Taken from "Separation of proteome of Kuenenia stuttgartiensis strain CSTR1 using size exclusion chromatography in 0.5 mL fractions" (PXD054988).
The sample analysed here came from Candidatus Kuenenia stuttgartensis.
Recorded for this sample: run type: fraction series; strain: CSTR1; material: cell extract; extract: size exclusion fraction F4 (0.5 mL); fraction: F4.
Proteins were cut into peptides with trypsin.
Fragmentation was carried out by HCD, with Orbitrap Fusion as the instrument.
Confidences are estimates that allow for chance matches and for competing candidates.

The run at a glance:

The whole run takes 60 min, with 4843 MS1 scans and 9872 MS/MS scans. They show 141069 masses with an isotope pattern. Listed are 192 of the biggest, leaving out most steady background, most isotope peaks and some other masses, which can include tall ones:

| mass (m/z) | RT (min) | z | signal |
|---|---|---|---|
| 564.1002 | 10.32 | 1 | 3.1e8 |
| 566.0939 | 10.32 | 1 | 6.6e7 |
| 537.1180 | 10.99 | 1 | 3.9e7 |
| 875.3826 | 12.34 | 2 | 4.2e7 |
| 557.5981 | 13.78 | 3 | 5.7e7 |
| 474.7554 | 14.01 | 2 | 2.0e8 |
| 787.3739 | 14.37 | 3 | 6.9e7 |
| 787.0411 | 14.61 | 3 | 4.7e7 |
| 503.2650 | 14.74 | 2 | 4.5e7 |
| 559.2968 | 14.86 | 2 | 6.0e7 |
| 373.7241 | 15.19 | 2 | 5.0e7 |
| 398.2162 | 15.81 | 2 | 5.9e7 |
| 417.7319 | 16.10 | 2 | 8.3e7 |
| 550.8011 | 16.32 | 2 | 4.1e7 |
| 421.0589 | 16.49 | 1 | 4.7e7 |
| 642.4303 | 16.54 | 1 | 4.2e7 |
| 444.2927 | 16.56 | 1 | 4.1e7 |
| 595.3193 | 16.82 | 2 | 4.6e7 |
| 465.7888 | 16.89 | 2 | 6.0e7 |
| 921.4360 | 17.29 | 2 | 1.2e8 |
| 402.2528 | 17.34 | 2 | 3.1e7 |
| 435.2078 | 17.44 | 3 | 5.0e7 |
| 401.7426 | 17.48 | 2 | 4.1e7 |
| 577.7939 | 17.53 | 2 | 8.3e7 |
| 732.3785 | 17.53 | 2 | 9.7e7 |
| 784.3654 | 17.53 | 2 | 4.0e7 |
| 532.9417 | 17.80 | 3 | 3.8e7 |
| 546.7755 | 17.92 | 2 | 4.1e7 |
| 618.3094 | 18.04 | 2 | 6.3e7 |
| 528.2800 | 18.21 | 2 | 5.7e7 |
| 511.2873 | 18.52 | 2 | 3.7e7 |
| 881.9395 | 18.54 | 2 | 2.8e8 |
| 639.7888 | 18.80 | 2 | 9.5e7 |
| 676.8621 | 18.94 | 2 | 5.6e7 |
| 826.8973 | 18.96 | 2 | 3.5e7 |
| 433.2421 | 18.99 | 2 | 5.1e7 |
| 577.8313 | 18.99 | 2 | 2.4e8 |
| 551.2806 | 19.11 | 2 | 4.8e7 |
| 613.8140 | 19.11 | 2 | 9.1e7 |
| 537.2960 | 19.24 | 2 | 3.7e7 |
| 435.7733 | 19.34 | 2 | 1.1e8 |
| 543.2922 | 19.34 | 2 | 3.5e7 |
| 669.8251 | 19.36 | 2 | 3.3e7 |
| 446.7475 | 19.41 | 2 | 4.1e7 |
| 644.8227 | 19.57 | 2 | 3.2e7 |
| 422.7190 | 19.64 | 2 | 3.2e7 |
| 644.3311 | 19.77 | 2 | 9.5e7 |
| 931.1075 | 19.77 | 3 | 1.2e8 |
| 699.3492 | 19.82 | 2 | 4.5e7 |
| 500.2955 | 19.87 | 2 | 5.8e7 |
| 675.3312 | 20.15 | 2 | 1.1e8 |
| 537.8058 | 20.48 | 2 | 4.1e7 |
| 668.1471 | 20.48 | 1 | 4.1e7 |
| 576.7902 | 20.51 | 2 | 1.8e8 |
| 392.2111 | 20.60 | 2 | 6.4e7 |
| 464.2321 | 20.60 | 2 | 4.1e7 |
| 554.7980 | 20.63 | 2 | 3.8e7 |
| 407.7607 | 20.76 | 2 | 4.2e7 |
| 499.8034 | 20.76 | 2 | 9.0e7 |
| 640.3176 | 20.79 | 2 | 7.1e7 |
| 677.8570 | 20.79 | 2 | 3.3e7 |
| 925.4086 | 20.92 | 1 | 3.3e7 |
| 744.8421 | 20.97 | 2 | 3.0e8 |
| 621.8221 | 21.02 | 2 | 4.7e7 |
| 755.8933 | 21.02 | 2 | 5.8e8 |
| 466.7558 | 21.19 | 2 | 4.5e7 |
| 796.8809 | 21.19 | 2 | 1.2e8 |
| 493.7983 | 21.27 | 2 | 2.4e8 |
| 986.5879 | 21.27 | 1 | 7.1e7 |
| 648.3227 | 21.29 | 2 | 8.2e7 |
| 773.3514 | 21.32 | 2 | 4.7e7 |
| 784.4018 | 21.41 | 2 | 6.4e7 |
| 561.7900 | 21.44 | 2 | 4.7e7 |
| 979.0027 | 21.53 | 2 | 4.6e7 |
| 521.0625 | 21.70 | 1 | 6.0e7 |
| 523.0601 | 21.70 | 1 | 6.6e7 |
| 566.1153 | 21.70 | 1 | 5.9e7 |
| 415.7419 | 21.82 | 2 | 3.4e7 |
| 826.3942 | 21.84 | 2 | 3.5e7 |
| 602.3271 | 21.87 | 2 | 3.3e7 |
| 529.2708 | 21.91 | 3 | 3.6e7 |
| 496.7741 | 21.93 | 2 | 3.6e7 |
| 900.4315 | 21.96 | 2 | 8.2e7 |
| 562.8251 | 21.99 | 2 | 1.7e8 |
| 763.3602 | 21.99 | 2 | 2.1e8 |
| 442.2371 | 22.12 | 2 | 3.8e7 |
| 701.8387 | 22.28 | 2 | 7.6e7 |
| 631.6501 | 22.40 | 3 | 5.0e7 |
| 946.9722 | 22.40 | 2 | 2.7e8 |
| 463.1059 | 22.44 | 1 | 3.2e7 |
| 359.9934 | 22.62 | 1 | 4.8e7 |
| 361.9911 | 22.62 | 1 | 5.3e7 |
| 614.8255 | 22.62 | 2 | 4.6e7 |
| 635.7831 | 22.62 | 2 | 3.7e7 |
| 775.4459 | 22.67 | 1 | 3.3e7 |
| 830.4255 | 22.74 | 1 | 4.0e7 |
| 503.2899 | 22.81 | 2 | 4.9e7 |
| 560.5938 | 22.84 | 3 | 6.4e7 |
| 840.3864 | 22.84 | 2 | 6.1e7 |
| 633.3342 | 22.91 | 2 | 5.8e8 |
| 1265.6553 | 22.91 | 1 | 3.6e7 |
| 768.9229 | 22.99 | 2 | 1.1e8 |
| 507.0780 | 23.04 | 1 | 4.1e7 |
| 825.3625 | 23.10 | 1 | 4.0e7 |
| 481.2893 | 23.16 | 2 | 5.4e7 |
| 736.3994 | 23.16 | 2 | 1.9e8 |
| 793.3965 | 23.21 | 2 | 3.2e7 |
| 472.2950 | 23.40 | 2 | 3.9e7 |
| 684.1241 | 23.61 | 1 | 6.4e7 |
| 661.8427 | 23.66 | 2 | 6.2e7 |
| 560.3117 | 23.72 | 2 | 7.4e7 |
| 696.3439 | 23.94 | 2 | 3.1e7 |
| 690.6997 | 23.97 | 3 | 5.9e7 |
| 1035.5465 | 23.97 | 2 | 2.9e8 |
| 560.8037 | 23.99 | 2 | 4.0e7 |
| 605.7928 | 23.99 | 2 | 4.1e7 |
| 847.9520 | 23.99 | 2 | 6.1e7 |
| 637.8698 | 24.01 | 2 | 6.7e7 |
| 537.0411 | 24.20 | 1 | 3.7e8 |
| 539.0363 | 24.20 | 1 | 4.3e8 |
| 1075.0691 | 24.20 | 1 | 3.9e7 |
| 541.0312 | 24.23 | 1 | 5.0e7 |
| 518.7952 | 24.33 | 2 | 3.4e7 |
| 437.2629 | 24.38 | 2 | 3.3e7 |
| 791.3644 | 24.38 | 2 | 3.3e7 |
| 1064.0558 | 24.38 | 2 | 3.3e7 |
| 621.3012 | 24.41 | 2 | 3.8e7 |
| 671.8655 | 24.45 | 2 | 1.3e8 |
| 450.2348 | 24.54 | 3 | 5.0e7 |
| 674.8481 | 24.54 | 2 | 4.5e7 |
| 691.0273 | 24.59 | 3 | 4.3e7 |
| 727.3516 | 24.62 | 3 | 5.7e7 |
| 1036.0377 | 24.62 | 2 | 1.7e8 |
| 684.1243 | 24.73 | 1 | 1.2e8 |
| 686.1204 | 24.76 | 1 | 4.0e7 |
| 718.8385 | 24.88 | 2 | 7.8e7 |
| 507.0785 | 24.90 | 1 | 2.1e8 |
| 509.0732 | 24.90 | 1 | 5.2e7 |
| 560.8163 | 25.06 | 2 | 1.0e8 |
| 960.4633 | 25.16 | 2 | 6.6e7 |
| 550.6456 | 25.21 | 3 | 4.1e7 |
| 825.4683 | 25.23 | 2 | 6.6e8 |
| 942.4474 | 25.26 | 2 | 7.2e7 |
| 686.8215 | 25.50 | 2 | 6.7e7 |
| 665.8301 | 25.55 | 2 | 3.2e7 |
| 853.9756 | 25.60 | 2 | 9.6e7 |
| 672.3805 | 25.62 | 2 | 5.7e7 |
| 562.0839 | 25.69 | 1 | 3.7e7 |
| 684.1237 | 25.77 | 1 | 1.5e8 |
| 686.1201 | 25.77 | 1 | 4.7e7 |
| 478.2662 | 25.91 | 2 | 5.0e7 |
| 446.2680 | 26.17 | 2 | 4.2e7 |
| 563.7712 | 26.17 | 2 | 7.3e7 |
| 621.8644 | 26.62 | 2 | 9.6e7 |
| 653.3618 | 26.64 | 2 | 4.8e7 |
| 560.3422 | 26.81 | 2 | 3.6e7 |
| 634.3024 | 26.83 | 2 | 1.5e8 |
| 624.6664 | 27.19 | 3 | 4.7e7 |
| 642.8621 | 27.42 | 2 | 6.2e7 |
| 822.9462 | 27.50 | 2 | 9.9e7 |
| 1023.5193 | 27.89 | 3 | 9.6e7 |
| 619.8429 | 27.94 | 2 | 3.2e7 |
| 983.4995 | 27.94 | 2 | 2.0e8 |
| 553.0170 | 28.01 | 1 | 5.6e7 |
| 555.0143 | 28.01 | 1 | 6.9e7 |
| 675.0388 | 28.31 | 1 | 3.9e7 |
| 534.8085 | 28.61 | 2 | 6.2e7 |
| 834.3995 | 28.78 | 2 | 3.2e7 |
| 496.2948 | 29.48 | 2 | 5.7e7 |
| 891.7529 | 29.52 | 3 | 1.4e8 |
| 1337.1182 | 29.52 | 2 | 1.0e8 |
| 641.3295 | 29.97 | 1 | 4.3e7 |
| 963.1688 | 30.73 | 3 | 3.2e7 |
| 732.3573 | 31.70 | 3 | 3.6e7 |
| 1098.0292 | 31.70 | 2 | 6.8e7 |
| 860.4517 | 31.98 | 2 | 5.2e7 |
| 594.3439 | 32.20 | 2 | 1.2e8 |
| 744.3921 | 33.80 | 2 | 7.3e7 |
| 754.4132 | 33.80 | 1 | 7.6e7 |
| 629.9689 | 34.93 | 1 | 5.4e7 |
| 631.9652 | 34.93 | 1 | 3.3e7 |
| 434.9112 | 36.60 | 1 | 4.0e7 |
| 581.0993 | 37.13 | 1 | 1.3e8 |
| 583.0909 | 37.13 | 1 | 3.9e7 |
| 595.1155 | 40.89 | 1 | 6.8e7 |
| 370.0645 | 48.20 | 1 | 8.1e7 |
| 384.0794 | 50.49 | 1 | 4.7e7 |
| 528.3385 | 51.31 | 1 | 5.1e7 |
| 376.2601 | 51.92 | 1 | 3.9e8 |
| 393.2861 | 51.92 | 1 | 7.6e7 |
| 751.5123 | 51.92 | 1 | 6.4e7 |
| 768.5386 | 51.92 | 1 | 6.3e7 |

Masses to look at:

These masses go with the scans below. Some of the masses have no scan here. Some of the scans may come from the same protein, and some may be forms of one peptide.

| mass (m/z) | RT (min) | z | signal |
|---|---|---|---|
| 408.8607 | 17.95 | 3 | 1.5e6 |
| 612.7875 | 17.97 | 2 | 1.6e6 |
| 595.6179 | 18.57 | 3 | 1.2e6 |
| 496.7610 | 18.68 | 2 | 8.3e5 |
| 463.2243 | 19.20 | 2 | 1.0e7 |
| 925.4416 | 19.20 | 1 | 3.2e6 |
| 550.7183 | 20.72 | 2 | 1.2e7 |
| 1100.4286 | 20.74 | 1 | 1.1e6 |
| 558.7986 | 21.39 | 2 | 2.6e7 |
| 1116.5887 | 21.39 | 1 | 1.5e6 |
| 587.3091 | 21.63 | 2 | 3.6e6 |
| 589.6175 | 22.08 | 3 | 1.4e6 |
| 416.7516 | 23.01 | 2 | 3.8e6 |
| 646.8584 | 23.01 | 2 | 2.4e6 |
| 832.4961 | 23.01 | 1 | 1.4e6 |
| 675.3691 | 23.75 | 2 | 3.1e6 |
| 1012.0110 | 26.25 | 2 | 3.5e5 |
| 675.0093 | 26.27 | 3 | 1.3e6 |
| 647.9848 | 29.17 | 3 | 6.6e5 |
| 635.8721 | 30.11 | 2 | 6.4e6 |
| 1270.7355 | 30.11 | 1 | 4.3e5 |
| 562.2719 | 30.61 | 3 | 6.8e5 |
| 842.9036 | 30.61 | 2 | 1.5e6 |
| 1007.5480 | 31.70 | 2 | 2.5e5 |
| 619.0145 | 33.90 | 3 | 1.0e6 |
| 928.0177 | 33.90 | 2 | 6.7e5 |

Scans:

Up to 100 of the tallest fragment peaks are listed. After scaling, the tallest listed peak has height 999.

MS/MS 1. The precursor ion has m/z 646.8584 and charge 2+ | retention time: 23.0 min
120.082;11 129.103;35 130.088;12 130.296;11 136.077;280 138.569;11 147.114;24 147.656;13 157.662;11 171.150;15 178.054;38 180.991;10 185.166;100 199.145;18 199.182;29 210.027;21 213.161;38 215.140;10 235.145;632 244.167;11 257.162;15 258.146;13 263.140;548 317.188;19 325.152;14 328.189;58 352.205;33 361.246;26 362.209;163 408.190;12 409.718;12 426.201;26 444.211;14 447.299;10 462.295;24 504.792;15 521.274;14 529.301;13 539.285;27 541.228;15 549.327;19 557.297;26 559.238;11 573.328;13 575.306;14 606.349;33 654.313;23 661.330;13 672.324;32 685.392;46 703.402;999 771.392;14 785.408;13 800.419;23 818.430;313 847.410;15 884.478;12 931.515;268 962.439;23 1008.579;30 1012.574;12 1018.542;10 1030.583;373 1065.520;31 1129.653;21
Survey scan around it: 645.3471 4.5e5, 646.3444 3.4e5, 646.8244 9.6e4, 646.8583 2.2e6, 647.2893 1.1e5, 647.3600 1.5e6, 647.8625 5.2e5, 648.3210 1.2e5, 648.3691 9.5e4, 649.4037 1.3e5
Peptide matches:
#1 YVVIDPGSTTLK (99%)
Ion assignments:
129.103	y1-H2O+
130.088	y1-NH3+
136.077	imm. Y
147.114	y1+
171.150	int VV-CO
185.166	int VI-CO
199.145	int VV
213.161	int VI
215.140	int TL
235.145	a2+
263.140	b2+
328.189	int VID
352.205	y7++
361.246	y3+
362.209	b3+
409.718	y8++
444.211	int PGSTT
462.295	y4+
549.327	y5+
557.297	int PGSTTL
606.349	y6+
685.392	y7-H2O+
703.402	y7+
800.419	y8-H2O+
818.430	y8+
931.515	y9+
1012.574	y10-H2O+
1030.583	y10+
1129.653	y11+

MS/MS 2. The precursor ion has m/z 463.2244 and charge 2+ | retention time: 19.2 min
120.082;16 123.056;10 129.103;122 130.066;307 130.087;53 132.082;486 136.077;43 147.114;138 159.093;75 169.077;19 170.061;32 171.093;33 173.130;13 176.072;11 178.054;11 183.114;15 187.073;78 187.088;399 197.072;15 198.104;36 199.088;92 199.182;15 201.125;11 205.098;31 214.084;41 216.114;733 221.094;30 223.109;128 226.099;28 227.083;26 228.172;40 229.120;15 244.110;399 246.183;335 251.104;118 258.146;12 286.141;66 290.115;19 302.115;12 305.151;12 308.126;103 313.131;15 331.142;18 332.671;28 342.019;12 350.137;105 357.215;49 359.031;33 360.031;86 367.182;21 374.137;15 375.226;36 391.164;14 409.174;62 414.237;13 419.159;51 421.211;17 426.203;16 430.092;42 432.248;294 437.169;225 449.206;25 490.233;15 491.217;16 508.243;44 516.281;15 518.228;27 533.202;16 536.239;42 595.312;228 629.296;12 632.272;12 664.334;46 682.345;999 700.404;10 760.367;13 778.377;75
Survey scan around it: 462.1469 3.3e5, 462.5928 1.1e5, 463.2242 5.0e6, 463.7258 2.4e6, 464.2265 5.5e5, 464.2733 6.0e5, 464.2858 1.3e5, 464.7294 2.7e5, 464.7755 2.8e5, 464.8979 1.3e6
Peptide matches:
#1 GWSYGEVK (99%)
Ion assignments:
129.103	y1-H2O+
130.087	y1-NH3+
136.077	imm. Y
147.114	y1+
159.093	imm. W
187.073	int GE
201.125	int EV-CO
216.114	a2+
221.094	int YG
223.109	int SY-CO
226.099	b2-H2O+
228.172	y2-H2O+
229.120	int EV
244.110	b2+
246.183	y2+
251.104	int SY
286.141	int GEV
290.115	int SYG-H2O
308.126	int SYG
313.131	b3-H2O+
331.142	b3+
332.671	y6-H2O++
350.137	int YGE
357.215	y3-H2O+
375.226	y3+
414.237	y4-H2O+
426.203	y7-NH3++
432.248	y4+
437.169	int SYGE
449.206	int YGEV
595.312	y5+
664.334	y6-H2O+
682.345	y6+

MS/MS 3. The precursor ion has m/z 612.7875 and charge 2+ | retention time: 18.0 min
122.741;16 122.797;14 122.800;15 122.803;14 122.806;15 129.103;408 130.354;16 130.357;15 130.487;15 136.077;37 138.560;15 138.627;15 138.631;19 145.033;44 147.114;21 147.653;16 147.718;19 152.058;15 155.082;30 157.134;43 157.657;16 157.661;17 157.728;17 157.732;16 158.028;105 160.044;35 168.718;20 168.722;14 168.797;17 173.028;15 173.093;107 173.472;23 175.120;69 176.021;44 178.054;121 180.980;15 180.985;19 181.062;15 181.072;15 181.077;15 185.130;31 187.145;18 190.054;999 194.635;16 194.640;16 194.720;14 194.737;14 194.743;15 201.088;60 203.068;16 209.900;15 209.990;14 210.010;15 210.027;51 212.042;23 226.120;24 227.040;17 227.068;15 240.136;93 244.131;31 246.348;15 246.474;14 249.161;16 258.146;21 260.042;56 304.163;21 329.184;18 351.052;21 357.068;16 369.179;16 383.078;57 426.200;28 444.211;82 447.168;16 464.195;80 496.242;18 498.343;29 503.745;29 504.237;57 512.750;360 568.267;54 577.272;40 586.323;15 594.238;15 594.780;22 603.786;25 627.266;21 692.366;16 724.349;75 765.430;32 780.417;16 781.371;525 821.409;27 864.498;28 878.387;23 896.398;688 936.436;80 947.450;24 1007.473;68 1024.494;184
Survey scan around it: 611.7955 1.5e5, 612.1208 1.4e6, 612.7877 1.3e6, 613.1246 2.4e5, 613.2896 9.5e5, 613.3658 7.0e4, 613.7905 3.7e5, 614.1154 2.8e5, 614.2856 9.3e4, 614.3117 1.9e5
Peptide matches:
#1 AEKDGLFC(cam)ER (99%)
Ion assignments:
173.093	a2+
175.120	y1+
201.088	b2+
240.136	int EK-H2O
244.131	int KD
258.146	int EK
304.163	y2+
329.184	b3+
426.200	b4-H2O+
444.211	b4+
447.168	y3-NH3+
464.195	y3+
503.745	y8-H2O++
504.237	y8-NH3++
512.750	y8++
568.267	y9-H2O++
577.272	y9++
594.238	y4-NH3+
603.786	parent-H2O++
724.349	y5+
781.371	y6+
878.387	y7-H2O+
896.398	y7+
1007.473	y8-NH3+
1024.494	y8+

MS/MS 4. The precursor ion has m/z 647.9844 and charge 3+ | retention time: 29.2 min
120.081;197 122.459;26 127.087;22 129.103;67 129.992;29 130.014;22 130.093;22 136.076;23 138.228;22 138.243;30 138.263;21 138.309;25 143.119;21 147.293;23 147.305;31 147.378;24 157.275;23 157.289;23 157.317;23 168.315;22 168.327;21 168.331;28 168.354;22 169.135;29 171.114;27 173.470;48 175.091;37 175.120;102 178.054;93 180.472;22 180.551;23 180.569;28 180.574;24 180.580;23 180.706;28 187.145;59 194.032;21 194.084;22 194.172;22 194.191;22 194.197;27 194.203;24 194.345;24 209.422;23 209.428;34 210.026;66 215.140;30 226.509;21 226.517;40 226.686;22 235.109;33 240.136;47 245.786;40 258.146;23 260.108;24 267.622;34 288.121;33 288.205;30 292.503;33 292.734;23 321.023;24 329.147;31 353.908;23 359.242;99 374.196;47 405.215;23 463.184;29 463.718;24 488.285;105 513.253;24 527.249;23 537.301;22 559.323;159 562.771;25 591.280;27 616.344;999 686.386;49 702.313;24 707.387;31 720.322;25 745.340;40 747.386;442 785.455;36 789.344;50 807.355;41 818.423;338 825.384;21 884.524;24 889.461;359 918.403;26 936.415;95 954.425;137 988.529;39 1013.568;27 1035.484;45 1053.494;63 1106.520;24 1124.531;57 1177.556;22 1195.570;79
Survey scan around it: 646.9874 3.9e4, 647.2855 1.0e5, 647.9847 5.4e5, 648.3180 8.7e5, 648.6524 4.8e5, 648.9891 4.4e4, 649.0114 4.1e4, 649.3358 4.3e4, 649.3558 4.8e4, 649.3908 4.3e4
Peptide matches:
#1 EKFGEESFVAAMGAEAIR (99%)
Ion assignments:
120.081	imm. F
143.119	int VA-CO
171.114	int VA
175.120	y1+
235.109	int SF
240.136	b2-H2O+
258.146	b2+
260.108	int AMG
288.205	y2+
329.147	int GAEA
359.242	y3+
374.196	y7++
405.215	b3+
463.184	int FGEE
488.285	y4+
513.253	y15+++
527.249	b9++
559.323	y5+
562.771	b10++
591.280	b5+
616.344	y6+
702.313	b6-H2O+
720.322	b6+
747.386	y7+
789.344	b7-H2O+
807.355	b7+
818.423	y8+
889.461	y9+
936.415	b8-H2O+
954.425	b8+
988.529	y10+
1035.484	b9-H2O+
1053.494	b9+
1106.520	b10-H2O+
1124.531	b10+
1177.556	b11-H2O+
1195.570	b11+

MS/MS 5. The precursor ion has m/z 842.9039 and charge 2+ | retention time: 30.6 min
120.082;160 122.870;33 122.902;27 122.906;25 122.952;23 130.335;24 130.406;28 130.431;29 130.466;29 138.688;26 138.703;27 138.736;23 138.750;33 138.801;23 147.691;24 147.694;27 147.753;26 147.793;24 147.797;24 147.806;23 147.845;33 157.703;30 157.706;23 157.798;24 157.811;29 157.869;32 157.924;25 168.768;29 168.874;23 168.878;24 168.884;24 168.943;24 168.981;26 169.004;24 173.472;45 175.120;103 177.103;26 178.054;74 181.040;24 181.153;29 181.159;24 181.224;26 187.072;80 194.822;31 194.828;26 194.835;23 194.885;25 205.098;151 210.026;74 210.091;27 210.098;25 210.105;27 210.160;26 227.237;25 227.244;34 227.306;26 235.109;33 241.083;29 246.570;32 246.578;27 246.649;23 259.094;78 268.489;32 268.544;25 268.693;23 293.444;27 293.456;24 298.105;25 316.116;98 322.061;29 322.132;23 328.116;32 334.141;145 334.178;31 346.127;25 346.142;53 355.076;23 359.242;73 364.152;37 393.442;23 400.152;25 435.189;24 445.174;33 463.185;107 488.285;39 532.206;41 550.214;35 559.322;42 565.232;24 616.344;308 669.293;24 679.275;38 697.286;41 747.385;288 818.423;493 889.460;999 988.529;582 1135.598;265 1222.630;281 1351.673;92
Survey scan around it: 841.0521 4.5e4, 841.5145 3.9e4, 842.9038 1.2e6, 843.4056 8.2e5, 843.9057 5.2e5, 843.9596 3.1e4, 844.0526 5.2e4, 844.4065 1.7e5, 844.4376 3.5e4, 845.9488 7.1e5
Relative to scan 4, the neutral mass is about 257.14 Da lighter. Shared peaks include that scan's y3+, y4+, y5+, y6+, y7+, y8+, y9+ and y10+. Shifted by that mass: scan 4's b5+ to 334.141 (b3+ here), b6+ to 463.185 (b4+ here), b7+ to 550.214 (b5+ here), b8+ to 697.286 (b6+ here).
Peptide matches:
#1 FGEESFVAAMGAEAIR (99%)
Ion assignments:
120.082	imm. F
175.120	y1+
177.103	a2+
187.072	int GE
205.098	b2+
235.109	int SF
241.083	int EE-H2O
259.094	int EE
298.105	int GEE-H2O
316.116	int GEE
328.116	int EES-H2O
334.141	b3+
334.178	int SFV
346.127	int EES
346.142	int ESF-H2O
359.242	y3+
364.152	int ESF
435.189	a4+
445.174	b4-H2O+
463.185	b4+
488.285	y4+
532.206	b5-H2O+
550.214	b5+
559.322	y5+
616.344	y6+
669.293	a6+
679.275	b6-H2O+
697.286	b6+
747.385	y7+
818.423	y8+
889.460	y9+
988.529	y10+
1135.598	y11+
1222.630	y12+
1351.673	y13+

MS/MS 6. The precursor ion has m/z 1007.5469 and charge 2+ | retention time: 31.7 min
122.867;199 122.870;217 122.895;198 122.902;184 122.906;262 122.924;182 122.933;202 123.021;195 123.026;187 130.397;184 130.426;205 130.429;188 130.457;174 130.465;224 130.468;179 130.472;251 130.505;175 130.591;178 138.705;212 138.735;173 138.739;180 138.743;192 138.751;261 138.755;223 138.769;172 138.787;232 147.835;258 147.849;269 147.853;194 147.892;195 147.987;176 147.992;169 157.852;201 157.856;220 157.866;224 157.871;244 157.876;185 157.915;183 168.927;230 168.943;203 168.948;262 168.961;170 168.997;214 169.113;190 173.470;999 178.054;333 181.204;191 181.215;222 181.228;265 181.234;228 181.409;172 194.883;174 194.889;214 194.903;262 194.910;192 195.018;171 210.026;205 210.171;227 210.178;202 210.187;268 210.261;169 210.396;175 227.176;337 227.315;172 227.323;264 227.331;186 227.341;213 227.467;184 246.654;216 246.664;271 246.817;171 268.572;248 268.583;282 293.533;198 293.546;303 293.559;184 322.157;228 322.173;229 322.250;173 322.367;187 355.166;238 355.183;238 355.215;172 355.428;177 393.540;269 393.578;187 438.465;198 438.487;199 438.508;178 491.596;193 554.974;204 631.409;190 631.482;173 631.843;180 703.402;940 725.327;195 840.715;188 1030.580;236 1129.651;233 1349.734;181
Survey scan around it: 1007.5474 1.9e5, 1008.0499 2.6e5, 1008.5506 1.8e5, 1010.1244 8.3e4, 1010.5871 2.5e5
Relative to scan 1, the neutral mass is about 721.38 Da heavier. The peaks in common include scan 1's y7+, y10+ and y11+.
Peptide matches:
#1 IIYFQGYVVIDPGSTTLK (80%)
Ion assignments:
227.176	b2+
703.402	y7+
1030.580	y10+
1129.651	y11+
1349.734	y13+

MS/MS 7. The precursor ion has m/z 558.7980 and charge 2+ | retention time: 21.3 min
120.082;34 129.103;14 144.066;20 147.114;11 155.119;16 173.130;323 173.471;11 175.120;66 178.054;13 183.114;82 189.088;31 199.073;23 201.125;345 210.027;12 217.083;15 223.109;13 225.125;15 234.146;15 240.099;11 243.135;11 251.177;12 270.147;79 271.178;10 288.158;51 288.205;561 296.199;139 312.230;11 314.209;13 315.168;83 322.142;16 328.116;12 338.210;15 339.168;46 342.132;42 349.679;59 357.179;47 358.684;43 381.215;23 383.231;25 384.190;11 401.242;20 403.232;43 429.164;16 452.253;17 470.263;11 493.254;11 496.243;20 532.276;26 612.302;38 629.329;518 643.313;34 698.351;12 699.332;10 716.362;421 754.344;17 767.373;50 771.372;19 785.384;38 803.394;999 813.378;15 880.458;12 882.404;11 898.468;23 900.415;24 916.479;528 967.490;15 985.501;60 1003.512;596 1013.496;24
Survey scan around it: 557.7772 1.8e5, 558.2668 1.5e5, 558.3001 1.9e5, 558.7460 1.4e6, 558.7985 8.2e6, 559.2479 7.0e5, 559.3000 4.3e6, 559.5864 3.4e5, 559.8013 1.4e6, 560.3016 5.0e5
Peptide matches:
#1 ISLSSPEDIR (99%)
Ion assignments:
173.130	a2+
175.120	y1+
183.114	b2-H2O+
201.125	b2+
270.147	int SLS-H2O
271.178	y2-NH3+
288.158	int SLS
288.205	y2+
296.199	b3-H2O+
314.209	b3+
315.168	y5++
342.132	int PED
349.679	y6-H2O++
358.684	y6++
383.231	b4-H2O+
401.242	b4+
403.232	y3+
429.164	int SPED
470.263	b5-H2O+
493.254	y9-H2O++
532.276	y4+
612.302	y5-NH3+
629.329	y5+
698.351	y6-H2O+
699.332	y6-NH3+
716.362	y6+
785.384	y7-H2O+
803.394	y7+
898.468	y8-H2O+
916.479	y8+
985.501	y9-H2O+
1003.512	y9+

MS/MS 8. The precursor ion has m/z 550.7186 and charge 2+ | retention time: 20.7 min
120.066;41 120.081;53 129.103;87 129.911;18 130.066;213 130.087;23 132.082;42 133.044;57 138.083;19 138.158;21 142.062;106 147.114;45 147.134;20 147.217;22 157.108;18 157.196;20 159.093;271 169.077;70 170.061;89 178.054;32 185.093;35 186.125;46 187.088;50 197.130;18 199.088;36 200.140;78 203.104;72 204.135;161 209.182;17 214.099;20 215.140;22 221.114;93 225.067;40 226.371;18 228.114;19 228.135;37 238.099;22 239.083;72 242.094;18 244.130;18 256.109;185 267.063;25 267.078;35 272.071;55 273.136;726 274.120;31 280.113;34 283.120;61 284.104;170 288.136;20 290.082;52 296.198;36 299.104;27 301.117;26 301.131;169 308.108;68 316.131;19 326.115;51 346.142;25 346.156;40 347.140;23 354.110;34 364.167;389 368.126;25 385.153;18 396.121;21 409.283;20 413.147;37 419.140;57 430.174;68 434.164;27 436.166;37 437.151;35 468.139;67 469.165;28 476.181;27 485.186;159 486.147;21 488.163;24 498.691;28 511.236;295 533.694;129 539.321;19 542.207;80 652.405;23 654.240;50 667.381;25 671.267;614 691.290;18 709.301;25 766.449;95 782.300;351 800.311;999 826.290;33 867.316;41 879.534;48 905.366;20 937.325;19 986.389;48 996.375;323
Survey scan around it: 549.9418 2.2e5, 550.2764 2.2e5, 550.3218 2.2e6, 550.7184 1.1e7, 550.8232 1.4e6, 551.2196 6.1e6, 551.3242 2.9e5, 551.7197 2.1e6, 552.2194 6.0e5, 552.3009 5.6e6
Peptide matches:
#1 NWEC(cam)FC(cam)GK (99%)
Ion assignments:
120.081	imm. F
129.103	y1-H2O+
130.087	y1-NH3+
133.044	imm. C(cam)
147.114	y1+
159.093	imm. W
186.125	y2-H2O+
204.135	y2+
272.071	int EC(cam)-H2O
273.136	a2+
280.113	int C(cam)F-CO
283.120	b2-H2O+
284.104	b2-NH3+
288.136	int WE-CO
290.082	int EC(cam)
301.131	b2+
308.108	int C(cam)F
316.131	int WE
346.156	y3-H2O+
347.140	y3-NH3+
364.167	y3+
413.147	b3-NH3+
419.140	int EC(cam)F-H2O
430.174	b3+
437.151	int EC(cam)F
468.139	int C(cam)FC(cam)
485.186	y7-NH3++
511.236	y4+
542.207	parent-NH3++
654.240	y5-NH3+
671.267	y5+
782.300	y6-H2O+
800.311	y6+
986.389	y7+

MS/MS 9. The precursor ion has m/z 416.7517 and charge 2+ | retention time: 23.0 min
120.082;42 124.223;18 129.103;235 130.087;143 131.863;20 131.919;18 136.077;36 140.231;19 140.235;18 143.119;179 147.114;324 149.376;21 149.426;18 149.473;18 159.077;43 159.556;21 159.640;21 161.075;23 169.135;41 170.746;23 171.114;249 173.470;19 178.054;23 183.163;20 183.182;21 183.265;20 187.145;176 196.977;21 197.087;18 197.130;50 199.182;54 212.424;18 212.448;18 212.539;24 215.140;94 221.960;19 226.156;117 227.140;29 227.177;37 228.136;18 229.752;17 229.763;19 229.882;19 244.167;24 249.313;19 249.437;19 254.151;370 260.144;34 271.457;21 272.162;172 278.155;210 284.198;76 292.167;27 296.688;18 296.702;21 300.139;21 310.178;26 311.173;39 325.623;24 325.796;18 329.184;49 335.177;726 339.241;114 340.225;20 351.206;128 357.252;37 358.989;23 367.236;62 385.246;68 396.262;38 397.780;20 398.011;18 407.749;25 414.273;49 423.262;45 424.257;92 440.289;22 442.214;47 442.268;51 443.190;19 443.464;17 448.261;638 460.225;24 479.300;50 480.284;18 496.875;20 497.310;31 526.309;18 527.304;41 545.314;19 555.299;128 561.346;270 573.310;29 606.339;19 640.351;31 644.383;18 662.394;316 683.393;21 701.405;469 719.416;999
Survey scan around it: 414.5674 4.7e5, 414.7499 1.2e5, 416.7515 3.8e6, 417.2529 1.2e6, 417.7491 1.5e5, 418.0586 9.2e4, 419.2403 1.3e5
Peptide matches:
#1 LGTLLGMK (99%)
Ion assignments:
129.103	y1-H2O+
130.087	y1-NH3+
143.119	a2+
147.114	y1+
159.077	int GT
171.114	b2+
187.145	int TL-CO
197.130	int TL-H2O
199.182	int LL-CO
215.140	int TL
227.177	int LL
244.167	a3+
254.151	b3-H2O+
260.144	y2-H2O+
272.162	b3+
278.155	y2+
284.198	int LLG
335.177	y3+
351.206	y7-H2O++
357.252	a4+
367.236	b4-H2O+
385.246	b4+
407.749	parent-H2O++
448.261	y4+
561.346	y5+
644.383	y6-H2O+
662.394	y6+
701.405	y7-H2O+
719.416	y7+

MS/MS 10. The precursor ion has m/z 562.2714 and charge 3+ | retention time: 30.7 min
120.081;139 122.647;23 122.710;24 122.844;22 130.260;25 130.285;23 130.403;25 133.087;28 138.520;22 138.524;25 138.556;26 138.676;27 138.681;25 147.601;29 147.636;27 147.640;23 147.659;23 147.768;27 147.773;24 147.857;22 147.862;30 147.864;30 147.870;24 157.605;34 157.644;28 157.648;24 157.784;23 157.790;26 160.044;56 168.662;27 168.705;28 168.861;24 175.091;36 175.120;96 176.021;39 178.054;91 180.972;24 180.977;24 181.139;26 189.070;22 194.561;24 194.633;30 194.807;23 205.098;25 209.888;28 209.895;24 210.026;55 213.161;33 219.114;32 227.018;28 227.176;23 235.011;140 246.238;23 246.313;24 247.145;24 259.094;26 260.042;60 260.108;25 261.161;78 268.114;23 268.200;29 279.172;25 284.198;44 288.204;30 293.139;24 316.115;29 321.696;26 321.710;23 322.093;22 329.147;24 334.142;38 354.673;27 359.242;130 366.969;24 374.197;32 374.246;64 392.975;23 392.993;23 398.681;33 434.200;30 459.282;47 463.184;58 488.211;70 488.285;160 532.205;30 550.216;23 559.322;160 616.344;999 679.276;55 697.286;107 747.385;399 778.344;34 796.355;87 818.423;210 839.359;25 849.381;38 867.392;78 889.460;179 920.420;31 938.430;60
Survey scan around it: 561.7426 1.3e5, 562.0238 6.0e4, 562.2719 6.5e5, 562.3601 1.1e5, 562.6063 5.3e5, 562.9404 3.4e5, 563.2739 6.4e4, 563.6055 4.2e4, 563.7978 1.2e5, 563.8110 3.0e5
Same neutral mass as scan 5, in a different charge state and at about the same time. Recurring here: that scan's y1+, y3+, y4+, y5+, y6+, y7+, y8+ and y9+.
Peptide matches:
#1 FGEESFVAAMGAEAIR (99%)
Ion assignments:
120.081	imm. F
175.120	y1+
189.070	int MG
205.098	b2+
247.145	int FV
259.094	int EE
260.108	int AMG
288.204	y2+
316.115	int GEE
329.147	int GAEA
334.142	b3+
359.242	y3+
374.197	y7++
463.184	b4+
488.285	y4+
532.205	b5-H2O+
550.216	b5+
559.322	y5+
616.344	y6+
679.276	b6-H2O+
697.286	b6+
747.385	y7+
778.344	b7-H2O+
796.355	b7+
818.423	y8+
849.381	b8-H2O+
867.392	b8+
889.460	y9+
920.420	b9-H2O+
938.430	b9+

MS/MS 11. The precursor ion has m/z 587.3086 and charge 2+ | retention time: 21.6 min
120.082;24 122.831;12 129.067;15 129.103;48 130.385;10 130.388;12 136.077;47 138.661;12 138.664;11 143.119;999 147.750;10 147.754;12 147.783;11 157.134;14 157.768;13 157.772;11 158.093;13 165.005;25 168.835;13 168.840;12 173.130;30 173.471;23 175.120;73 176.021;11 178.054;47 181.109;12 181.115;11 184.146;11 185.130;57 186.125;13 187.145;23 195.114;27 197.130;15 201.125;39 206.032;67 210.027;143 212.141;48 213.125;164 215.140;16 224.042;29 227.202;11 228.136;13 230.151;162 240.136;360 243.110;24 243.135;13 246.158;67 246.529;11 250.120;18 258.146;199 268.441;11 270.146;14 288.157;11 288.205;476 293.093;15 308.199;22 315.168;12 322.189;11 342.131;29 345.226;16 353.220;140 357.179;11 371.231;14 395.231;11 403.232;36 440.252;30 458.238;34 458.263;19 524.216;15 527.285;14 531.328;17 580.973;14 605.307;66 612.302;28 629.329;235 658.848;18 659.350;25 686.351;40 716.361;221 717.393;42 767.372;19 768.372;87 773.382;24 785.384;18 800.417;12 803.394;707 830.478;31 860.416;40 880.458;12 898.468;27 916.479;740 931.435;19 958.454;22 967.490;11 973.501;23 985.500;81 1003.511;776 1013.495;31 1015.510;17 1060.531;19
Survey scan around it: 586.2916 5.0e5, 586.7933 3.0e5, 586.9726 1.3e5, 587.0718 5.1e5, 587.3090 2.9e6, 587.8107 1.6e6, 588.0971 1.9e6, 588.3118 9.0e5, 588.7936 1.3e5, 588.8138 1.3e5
Compared with scan 7, the neutral mass is about 57.02 Da heavier. Shared peaks include scan 7's y2+, y3+, y5+, y5++, y6+, y7+, y8+ and y9+. Moved by the same mass: scan 7's b2+ to 258.146, b3+ to 371.231, b4+ to 458.263.
Peptide matches:
#1 (cam)-ISLSSPEDIR (65%)
Ion assignments:
143.119	a1+
158.093	y1-NH3+
173.130	int SL-CO
175.120	y1+
201.125	int SL
230.151	a2+
240.136	b2-H2O+
258.146	b2+
270.146	int SLS-H2O
288.157	int SLS
288.205	y2+
315.168	y5++
342.131	int PED
353.220	b3-H2O+
371.231	b3+
403.232	y3+
440.252	b4-H2O+
458.263	b4+
527.285	b5-H2O+
612.302	y5-NH3+
629.329	y5+
716.361	y6+
785.384	y7-H2O+
803.394	y7+
898.468	y8-H2O+
916.479	y8+
985.500	y9-H2O+
1003.511	y9+

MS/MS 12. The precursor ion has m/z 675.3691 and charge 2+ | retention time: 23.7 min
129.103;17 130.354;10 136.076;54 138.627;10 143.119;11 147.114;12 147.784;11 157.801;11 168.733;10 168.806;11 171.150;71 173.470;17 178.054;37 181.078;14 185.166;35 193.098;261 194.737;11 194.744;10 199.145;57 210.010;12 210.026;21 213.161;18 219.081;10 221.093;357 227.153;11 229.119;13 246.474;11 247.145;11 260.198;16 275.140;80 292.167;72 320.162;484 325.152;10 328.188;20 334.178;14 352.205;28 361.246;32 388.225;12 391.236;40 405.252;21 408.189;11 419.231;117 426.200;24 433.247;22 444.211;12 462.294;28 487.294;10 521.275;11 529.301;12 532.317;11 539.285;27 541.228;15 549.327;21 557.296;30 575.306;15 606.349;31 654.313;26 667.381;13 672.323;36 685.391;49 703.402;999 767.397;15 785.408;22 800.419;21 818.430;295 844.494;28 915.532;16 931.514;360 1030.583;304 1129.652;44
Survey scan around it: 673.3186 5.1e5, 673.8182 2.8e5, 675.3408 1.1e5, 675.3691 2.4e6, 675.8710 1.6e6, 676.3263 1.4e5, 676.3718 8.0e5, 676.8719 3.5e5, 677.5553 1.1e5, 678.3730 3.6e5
Relative to scan 1, this peptide measures about 57.02 Da heavier. The peaks in common include scan 1's y5+, y6+, y7+, y7++, y8+, y9+, y10+ and y11+. Shifted by that mass: scan 1's b2+ to 320.162 (b3+ here), b3+ to 419.231 (b4+ here).
Peptide matches:
#1 GYVVIDPGSTTLK (99%)
Ion assignments:
129.103	y1-H2O+
136.076	imm. Y
147.114	y1+
171.150	int VV-CO
185.166	int VI-CO
193.098	a2+
199.145	int VV
213.161	int VI
221.093	b2+
229.119	int ID
260.198	y2+
292.167	a3+
320.162	b3+
328.188	int VID
352.205	y7++
361.246	y3+
391.236	a4+
419.231	b4+
444.211	int PGSTT
462.294	y4+
532.317	b5+
549.327	y5+
557.296	int PGSTTL
606.349	y6+
685.391	y7-H2O+
703.402	y7+
800.419	y8-H2O+
818.430	y8+
931.514	y9+
1030.583	y10+
1129.652	y11+

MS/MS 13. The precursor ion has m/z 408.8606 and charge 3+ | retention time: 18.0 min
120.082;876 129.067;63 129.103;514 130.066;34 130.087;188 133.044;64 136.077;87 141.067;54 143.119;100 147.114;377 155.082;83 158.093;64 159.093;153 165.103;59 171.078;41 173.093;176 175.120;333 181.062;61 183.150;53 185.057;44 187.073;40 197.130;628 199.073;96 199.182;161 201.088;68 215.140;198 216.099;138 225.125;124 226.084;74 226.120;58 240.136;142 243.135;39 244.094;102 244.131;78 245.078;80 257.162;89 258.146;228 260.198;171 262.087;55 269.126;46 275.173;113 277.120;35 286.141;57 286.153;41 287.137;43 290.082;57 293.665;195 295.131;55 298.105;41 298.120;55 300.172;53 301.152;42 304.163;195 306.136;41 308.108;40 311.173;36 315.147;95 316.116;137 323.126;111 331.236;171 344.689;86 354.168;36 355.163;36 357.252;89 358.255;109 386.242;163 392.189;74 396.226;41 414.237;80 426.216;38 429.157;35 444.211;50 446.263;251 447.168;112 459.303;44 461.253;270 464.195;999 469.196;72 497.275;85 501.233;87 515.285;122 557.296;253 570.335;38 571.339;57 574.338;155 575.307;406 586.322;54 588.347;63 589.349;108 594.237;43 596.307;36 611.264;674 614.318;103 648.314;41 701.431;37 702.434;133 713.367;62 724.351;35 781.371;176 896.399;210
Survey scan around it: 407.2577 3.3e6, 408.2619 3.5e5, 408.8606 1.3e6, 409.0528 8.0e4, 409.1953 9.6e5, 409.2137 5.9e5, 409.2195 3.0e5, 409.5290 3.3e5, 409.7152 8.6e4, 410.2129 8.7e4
The same neutral mass as scan 3, at another charge and at about the same time. The peaks in common include that scan's b2+, b4+, y1+, y2+, y3+, y5+, y6+ and y7+.
Peptide matches:
#1 AEKDGLFC(cam)ER (99%)
Ion assignments:
120.082	imm. F
133.044	imm. C(cam)
158.093	y1-NH3+
173.093	a2+
175.120	y1+
201.088	b2+
286.141	int DGL
286.153	y2-H2O+
287.137	y2-NH3+
301.152	int KDG
304.163	y2+
306.136	y4++
311.173	b3-H2O+
354.168	y5-NH3++
414.237	int KDGL
444.211	b4+
447.168	y3-NH3+
464.195	y3+
501.233	b5+
586.322	a6+
594.237	y4-NH3+
596.307	b6-H2O+
611.264	y4+
614.318	b6+
724.351	y5+
781.371	y6+
896.399	y7+

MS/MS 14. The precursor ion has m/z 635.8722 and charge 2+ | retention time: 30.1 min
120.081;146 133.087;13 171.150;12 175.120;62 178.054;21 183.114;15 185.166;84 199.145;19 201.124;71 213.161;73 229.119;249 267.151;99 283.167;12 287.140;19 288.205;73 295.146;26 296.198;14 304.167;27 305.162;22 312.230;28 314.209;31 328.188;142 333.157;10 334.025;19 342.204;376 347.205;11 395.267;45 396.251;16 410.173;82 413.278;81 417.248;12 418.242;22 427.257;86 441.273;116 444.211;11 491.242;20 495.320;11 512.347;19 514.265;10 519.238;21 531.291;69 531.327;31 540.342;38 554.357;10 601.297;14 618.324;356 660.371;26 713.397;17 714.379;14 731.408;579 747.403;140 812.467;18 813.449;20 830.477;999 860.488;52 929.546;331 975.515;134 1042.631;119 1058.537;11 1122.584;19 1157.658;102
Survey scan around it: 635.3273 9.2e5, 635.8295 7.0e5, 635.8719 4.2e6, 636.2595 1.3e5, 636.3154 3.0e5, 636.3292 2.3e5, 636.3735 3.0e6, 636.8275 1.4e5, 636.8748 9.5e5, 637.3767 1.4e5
Peptide matches:
#1 IDLVVLSNELR (99%)
Ion assignments:
171.150	int VV-CO
175.120	y1+
185.166	int LV-CO
199.145	int VV
201.124	a2+
213.161	int LV
229.119	b2+
288.205	y2+
312.230	int LVV
314.209	a3+
328.188	int DLV
342.204	b3+
413.278	a4+
417.248	y3+
427.257	int DLVV
441.273	b4+
444.211	int LSNE
512.347	a5+
514.265	y4-NH3+
531.291	y4+
540.342	b5+
601.297	y5-NH3+
618.324	y5+
713.397	y6-H2O+
714.379	y6-NH3+
731.408	y6+
812.467	y7-H2O+
813.449	y7-NH3+
830.477	y7+
929.546	y8+
1042.631	y9+
1157.658	y10+
Further peaks fit a co-eluting peptide: FFDISELAATR [z=2] - b2+ 295.146, y3+ 347.205, b3+ 410.173, y4+ 418.242, y5+ 531.327, y6+ 660.371, y7+ 747.403, y8+ 860.488, y9+ 975.515, y10+ 1122.584

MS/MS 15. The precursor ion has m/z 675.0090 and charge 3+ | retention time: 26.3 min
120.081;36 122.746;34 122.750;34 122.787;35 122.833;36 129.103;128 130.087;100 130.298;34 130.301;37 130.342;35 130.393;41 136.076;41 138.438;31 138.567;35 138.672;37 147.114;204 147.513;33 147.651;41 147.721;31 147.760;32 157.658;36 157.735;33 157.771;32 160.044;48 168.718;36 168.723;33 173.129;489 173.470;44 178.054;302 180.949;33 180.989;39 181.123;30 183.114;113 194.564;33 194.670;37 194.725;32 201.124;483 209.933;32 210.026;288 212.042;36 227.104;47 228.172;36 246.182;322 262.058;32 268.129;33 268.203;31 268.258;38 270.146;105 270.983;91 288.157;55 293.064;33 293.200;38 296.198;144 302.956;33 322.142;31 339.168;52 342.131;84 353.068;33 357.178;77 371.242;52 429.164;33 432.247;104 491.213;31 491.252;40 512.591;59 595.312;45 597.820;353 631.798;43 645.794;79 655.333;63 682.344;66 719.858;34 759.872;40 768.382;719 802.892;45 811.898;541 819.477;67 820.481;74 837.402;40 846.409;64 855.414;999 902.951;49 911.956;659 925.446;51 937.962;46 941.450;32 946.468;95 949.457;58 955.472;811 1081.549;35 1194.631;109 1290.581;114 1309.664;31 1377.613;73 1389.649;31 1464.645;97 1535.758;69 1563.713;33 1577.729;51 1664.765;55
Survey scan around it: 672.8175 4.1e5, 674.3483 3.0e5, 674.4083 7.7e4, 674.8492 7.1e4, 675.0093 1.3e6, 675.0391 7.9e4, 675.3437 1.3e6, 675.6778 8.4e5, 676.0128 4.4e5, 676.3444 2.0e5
Against scan 7, the neutral mass is about 906.42 Da heavier. Recurring here: scan 7's b2+. Moved by the same mass, divided by the ion's charge: that scan's y1+ to 1081.549 (y9+ here), y2+ to 1194.631 (y10+ here), y3+ to 1309.664 (y11+ here), y5+ to 1535.758 (y13+ here), y5++ to 768.382 (y13++ here).
Peptide matches:
#1 ISLSSPEDIRGWSYGEVK (99%)
Ion assignments:
129.103	y1-H2O+
130.087	y1-NH3+
136.076	imm. Y
147.114	y1+
173.129	a2+
183.114	b2-H2O+
201.124	b2+
227.104	int PE
228.172	y2-H2O+
246.182	y2+
270.146	int SLS-H2O
288.157	int SLS
296.198	b3-H2O+
342.131	int PED
429.164	int SPED
432.247	y4+
595.312	y5+
597.820	y10++
655.333	y11++
682.344	y6+
719.858	y12++
759.872	y13-NH3++
768.382	y13++
802.892	y14-H2O++
811.898	y14++
846.409	y15-H2O++
855.414	y15++
902.951	y16-H2O++
911.956	y16++
925.446	y8+
946.468	y17-H2O++
955.472	y17++
1081.549	y9+
1194.631	y10+
1309.664	y11+
1535.758	y13+

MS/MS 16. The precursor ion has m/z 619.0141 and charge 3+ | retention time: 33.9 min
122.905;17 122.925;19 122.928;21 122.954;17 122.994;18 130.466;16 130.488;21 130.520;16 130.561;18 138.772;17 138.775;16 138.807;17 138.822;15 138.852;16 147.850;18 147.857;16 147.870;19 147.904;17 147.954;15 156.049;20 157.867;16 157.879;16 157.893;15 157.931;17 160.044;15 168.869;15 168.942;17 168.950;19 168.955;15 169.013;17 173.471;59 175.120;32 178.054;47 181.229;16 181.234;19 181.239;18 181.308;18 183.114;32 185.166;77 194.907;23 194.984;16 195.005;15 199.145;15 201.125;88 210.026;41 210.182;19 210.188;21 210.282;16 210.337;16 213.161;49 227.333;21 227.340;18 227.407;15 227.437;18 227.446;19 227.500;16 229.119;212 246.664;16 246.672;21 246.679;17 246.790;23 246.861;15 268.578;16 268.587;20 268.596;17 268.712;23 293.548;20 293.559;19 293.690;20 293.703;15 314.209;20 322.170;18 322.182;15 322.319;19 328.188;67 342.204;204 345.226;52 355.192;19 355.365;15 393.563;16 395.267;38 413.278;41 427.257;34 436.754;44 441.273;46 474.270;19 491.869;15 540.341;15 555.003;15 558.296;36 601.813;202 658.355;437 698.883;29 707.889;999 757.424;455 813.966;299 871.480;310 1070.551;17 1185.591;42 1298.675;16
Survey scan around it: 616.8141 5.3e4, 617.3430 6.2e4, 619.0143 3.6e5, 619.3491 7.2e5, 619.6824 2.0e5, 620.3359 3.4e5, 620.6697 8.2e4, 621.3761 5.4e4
Compared with scan 14, the neutral mass is about 584.29 Da heavier. Recurring here: that scan's b2+, b3+, b4+, b5+ and y1+.
Peptide matches:
#1 IDLVVLSNELREELGR (99%)
Ion assignments:
175.120	y1+
185.166	int LV-CO
199.145	int VV
201.125	a2+
213.161	int LV
229.119	b2+
314.209	a3+
328.188	int DLV
342.204	b3+
345.226	y3+
413.278	a4+
427.257	int DLVV
436.754	y7++
441.273	b4+
474.270	y4+
540.341	b5+
558.296	y9++
601.813	y10++
658.355	y11++
698.883	y12-H2O++
707.889	y12++
757.424	y13++
813.966	y14++
871.480	y15++
1185.591	y10-NH3+
1298.675	y11-NH3+

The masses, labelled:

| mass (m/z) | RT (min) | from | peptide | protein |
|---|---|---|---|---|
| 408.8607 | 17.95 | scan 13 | AEKDGLFC(cam)ER | rpoC |
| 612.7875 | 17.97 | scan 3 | AEKDGLFC(cam)ER | rpoC |
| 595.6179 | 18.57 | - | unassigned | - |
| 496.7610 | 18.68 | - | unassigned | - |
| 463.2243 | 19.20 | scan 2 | GWSYGEVK | rpoC |
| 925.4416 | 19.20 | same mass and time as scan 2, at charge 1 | GWSYGEVK | rpoC |
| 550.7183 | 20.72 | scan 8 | NWEC(cam)FC(cam)GK | rpoC |
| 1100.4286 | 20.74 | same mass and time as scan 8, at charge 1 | NWEC(cam)FC(cam)GK | rpoC |
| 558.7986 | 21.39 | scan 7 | ISLSSPEDIR | rpoC |
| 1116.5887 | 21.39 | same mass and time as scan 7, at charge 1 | ISLSSPEDIR | rpoC |
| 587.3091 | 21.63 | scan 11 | (cam)-ISLSSPEDIR (uncertain) | rpoC, if the peptide is right |
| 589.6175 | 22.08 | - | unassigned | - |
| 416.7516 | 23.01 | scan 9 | LGTLLGMK | rpoC |
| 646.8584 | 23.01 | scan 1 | YVVIDPGSTTLK | rpoC |
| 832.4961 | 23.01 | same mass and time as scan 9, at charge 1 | LGTLLGMK | rpoC |
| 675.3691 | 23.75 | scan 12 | GYVVIDPGSTTLK | rpoC |
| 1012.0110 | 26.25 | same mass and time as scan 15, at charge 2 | ISLSSPEDIRGWSYGEVK | rpoC |
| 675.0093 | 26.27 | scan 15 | ISLSSPEDIRGWSYGEVK | rpoC |
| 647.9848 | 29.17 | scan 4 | EKFGEESFVAAMGAEAIR | rpoC |
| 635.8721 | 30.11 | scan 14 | IDLVVLSNELR | rpoC |
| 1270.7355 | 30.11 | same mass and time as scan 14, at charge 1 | IDLVVLSNELR | rpoC |
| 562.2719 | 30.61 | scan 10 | FGEESFVAAMGAEAIR | rpoC |
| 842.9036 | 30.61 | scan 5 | FGEESFVAAMGAEAIR | rpoC |
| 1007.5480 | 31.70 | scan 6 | IIYFQGYVVIDPGSTTLK (uncertain) | rpoC, if the peptide is right |
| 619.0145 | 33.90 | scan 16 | IDLVVLSNELREELGR | rpoC |
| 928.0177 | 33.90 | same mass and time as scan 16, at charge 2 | IDLVVLSNELREELGR | rpoC |

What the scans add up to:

- Scans 1, 2, 3, 4, 5, 7, 8, 9, 10, 12, 13, 14, 15 and 16: 12 peptides of DNA-directed RNA polymerase subunit beta' (rpoC, Q1Q127, Kuenenia stuttgartiensis). These scans cover residues 17-34, 46-55, 62-69, 119-126, 138-150, 165-182 and 188-203 of its 1369 residues. Scans 6 and 11 may belong here too.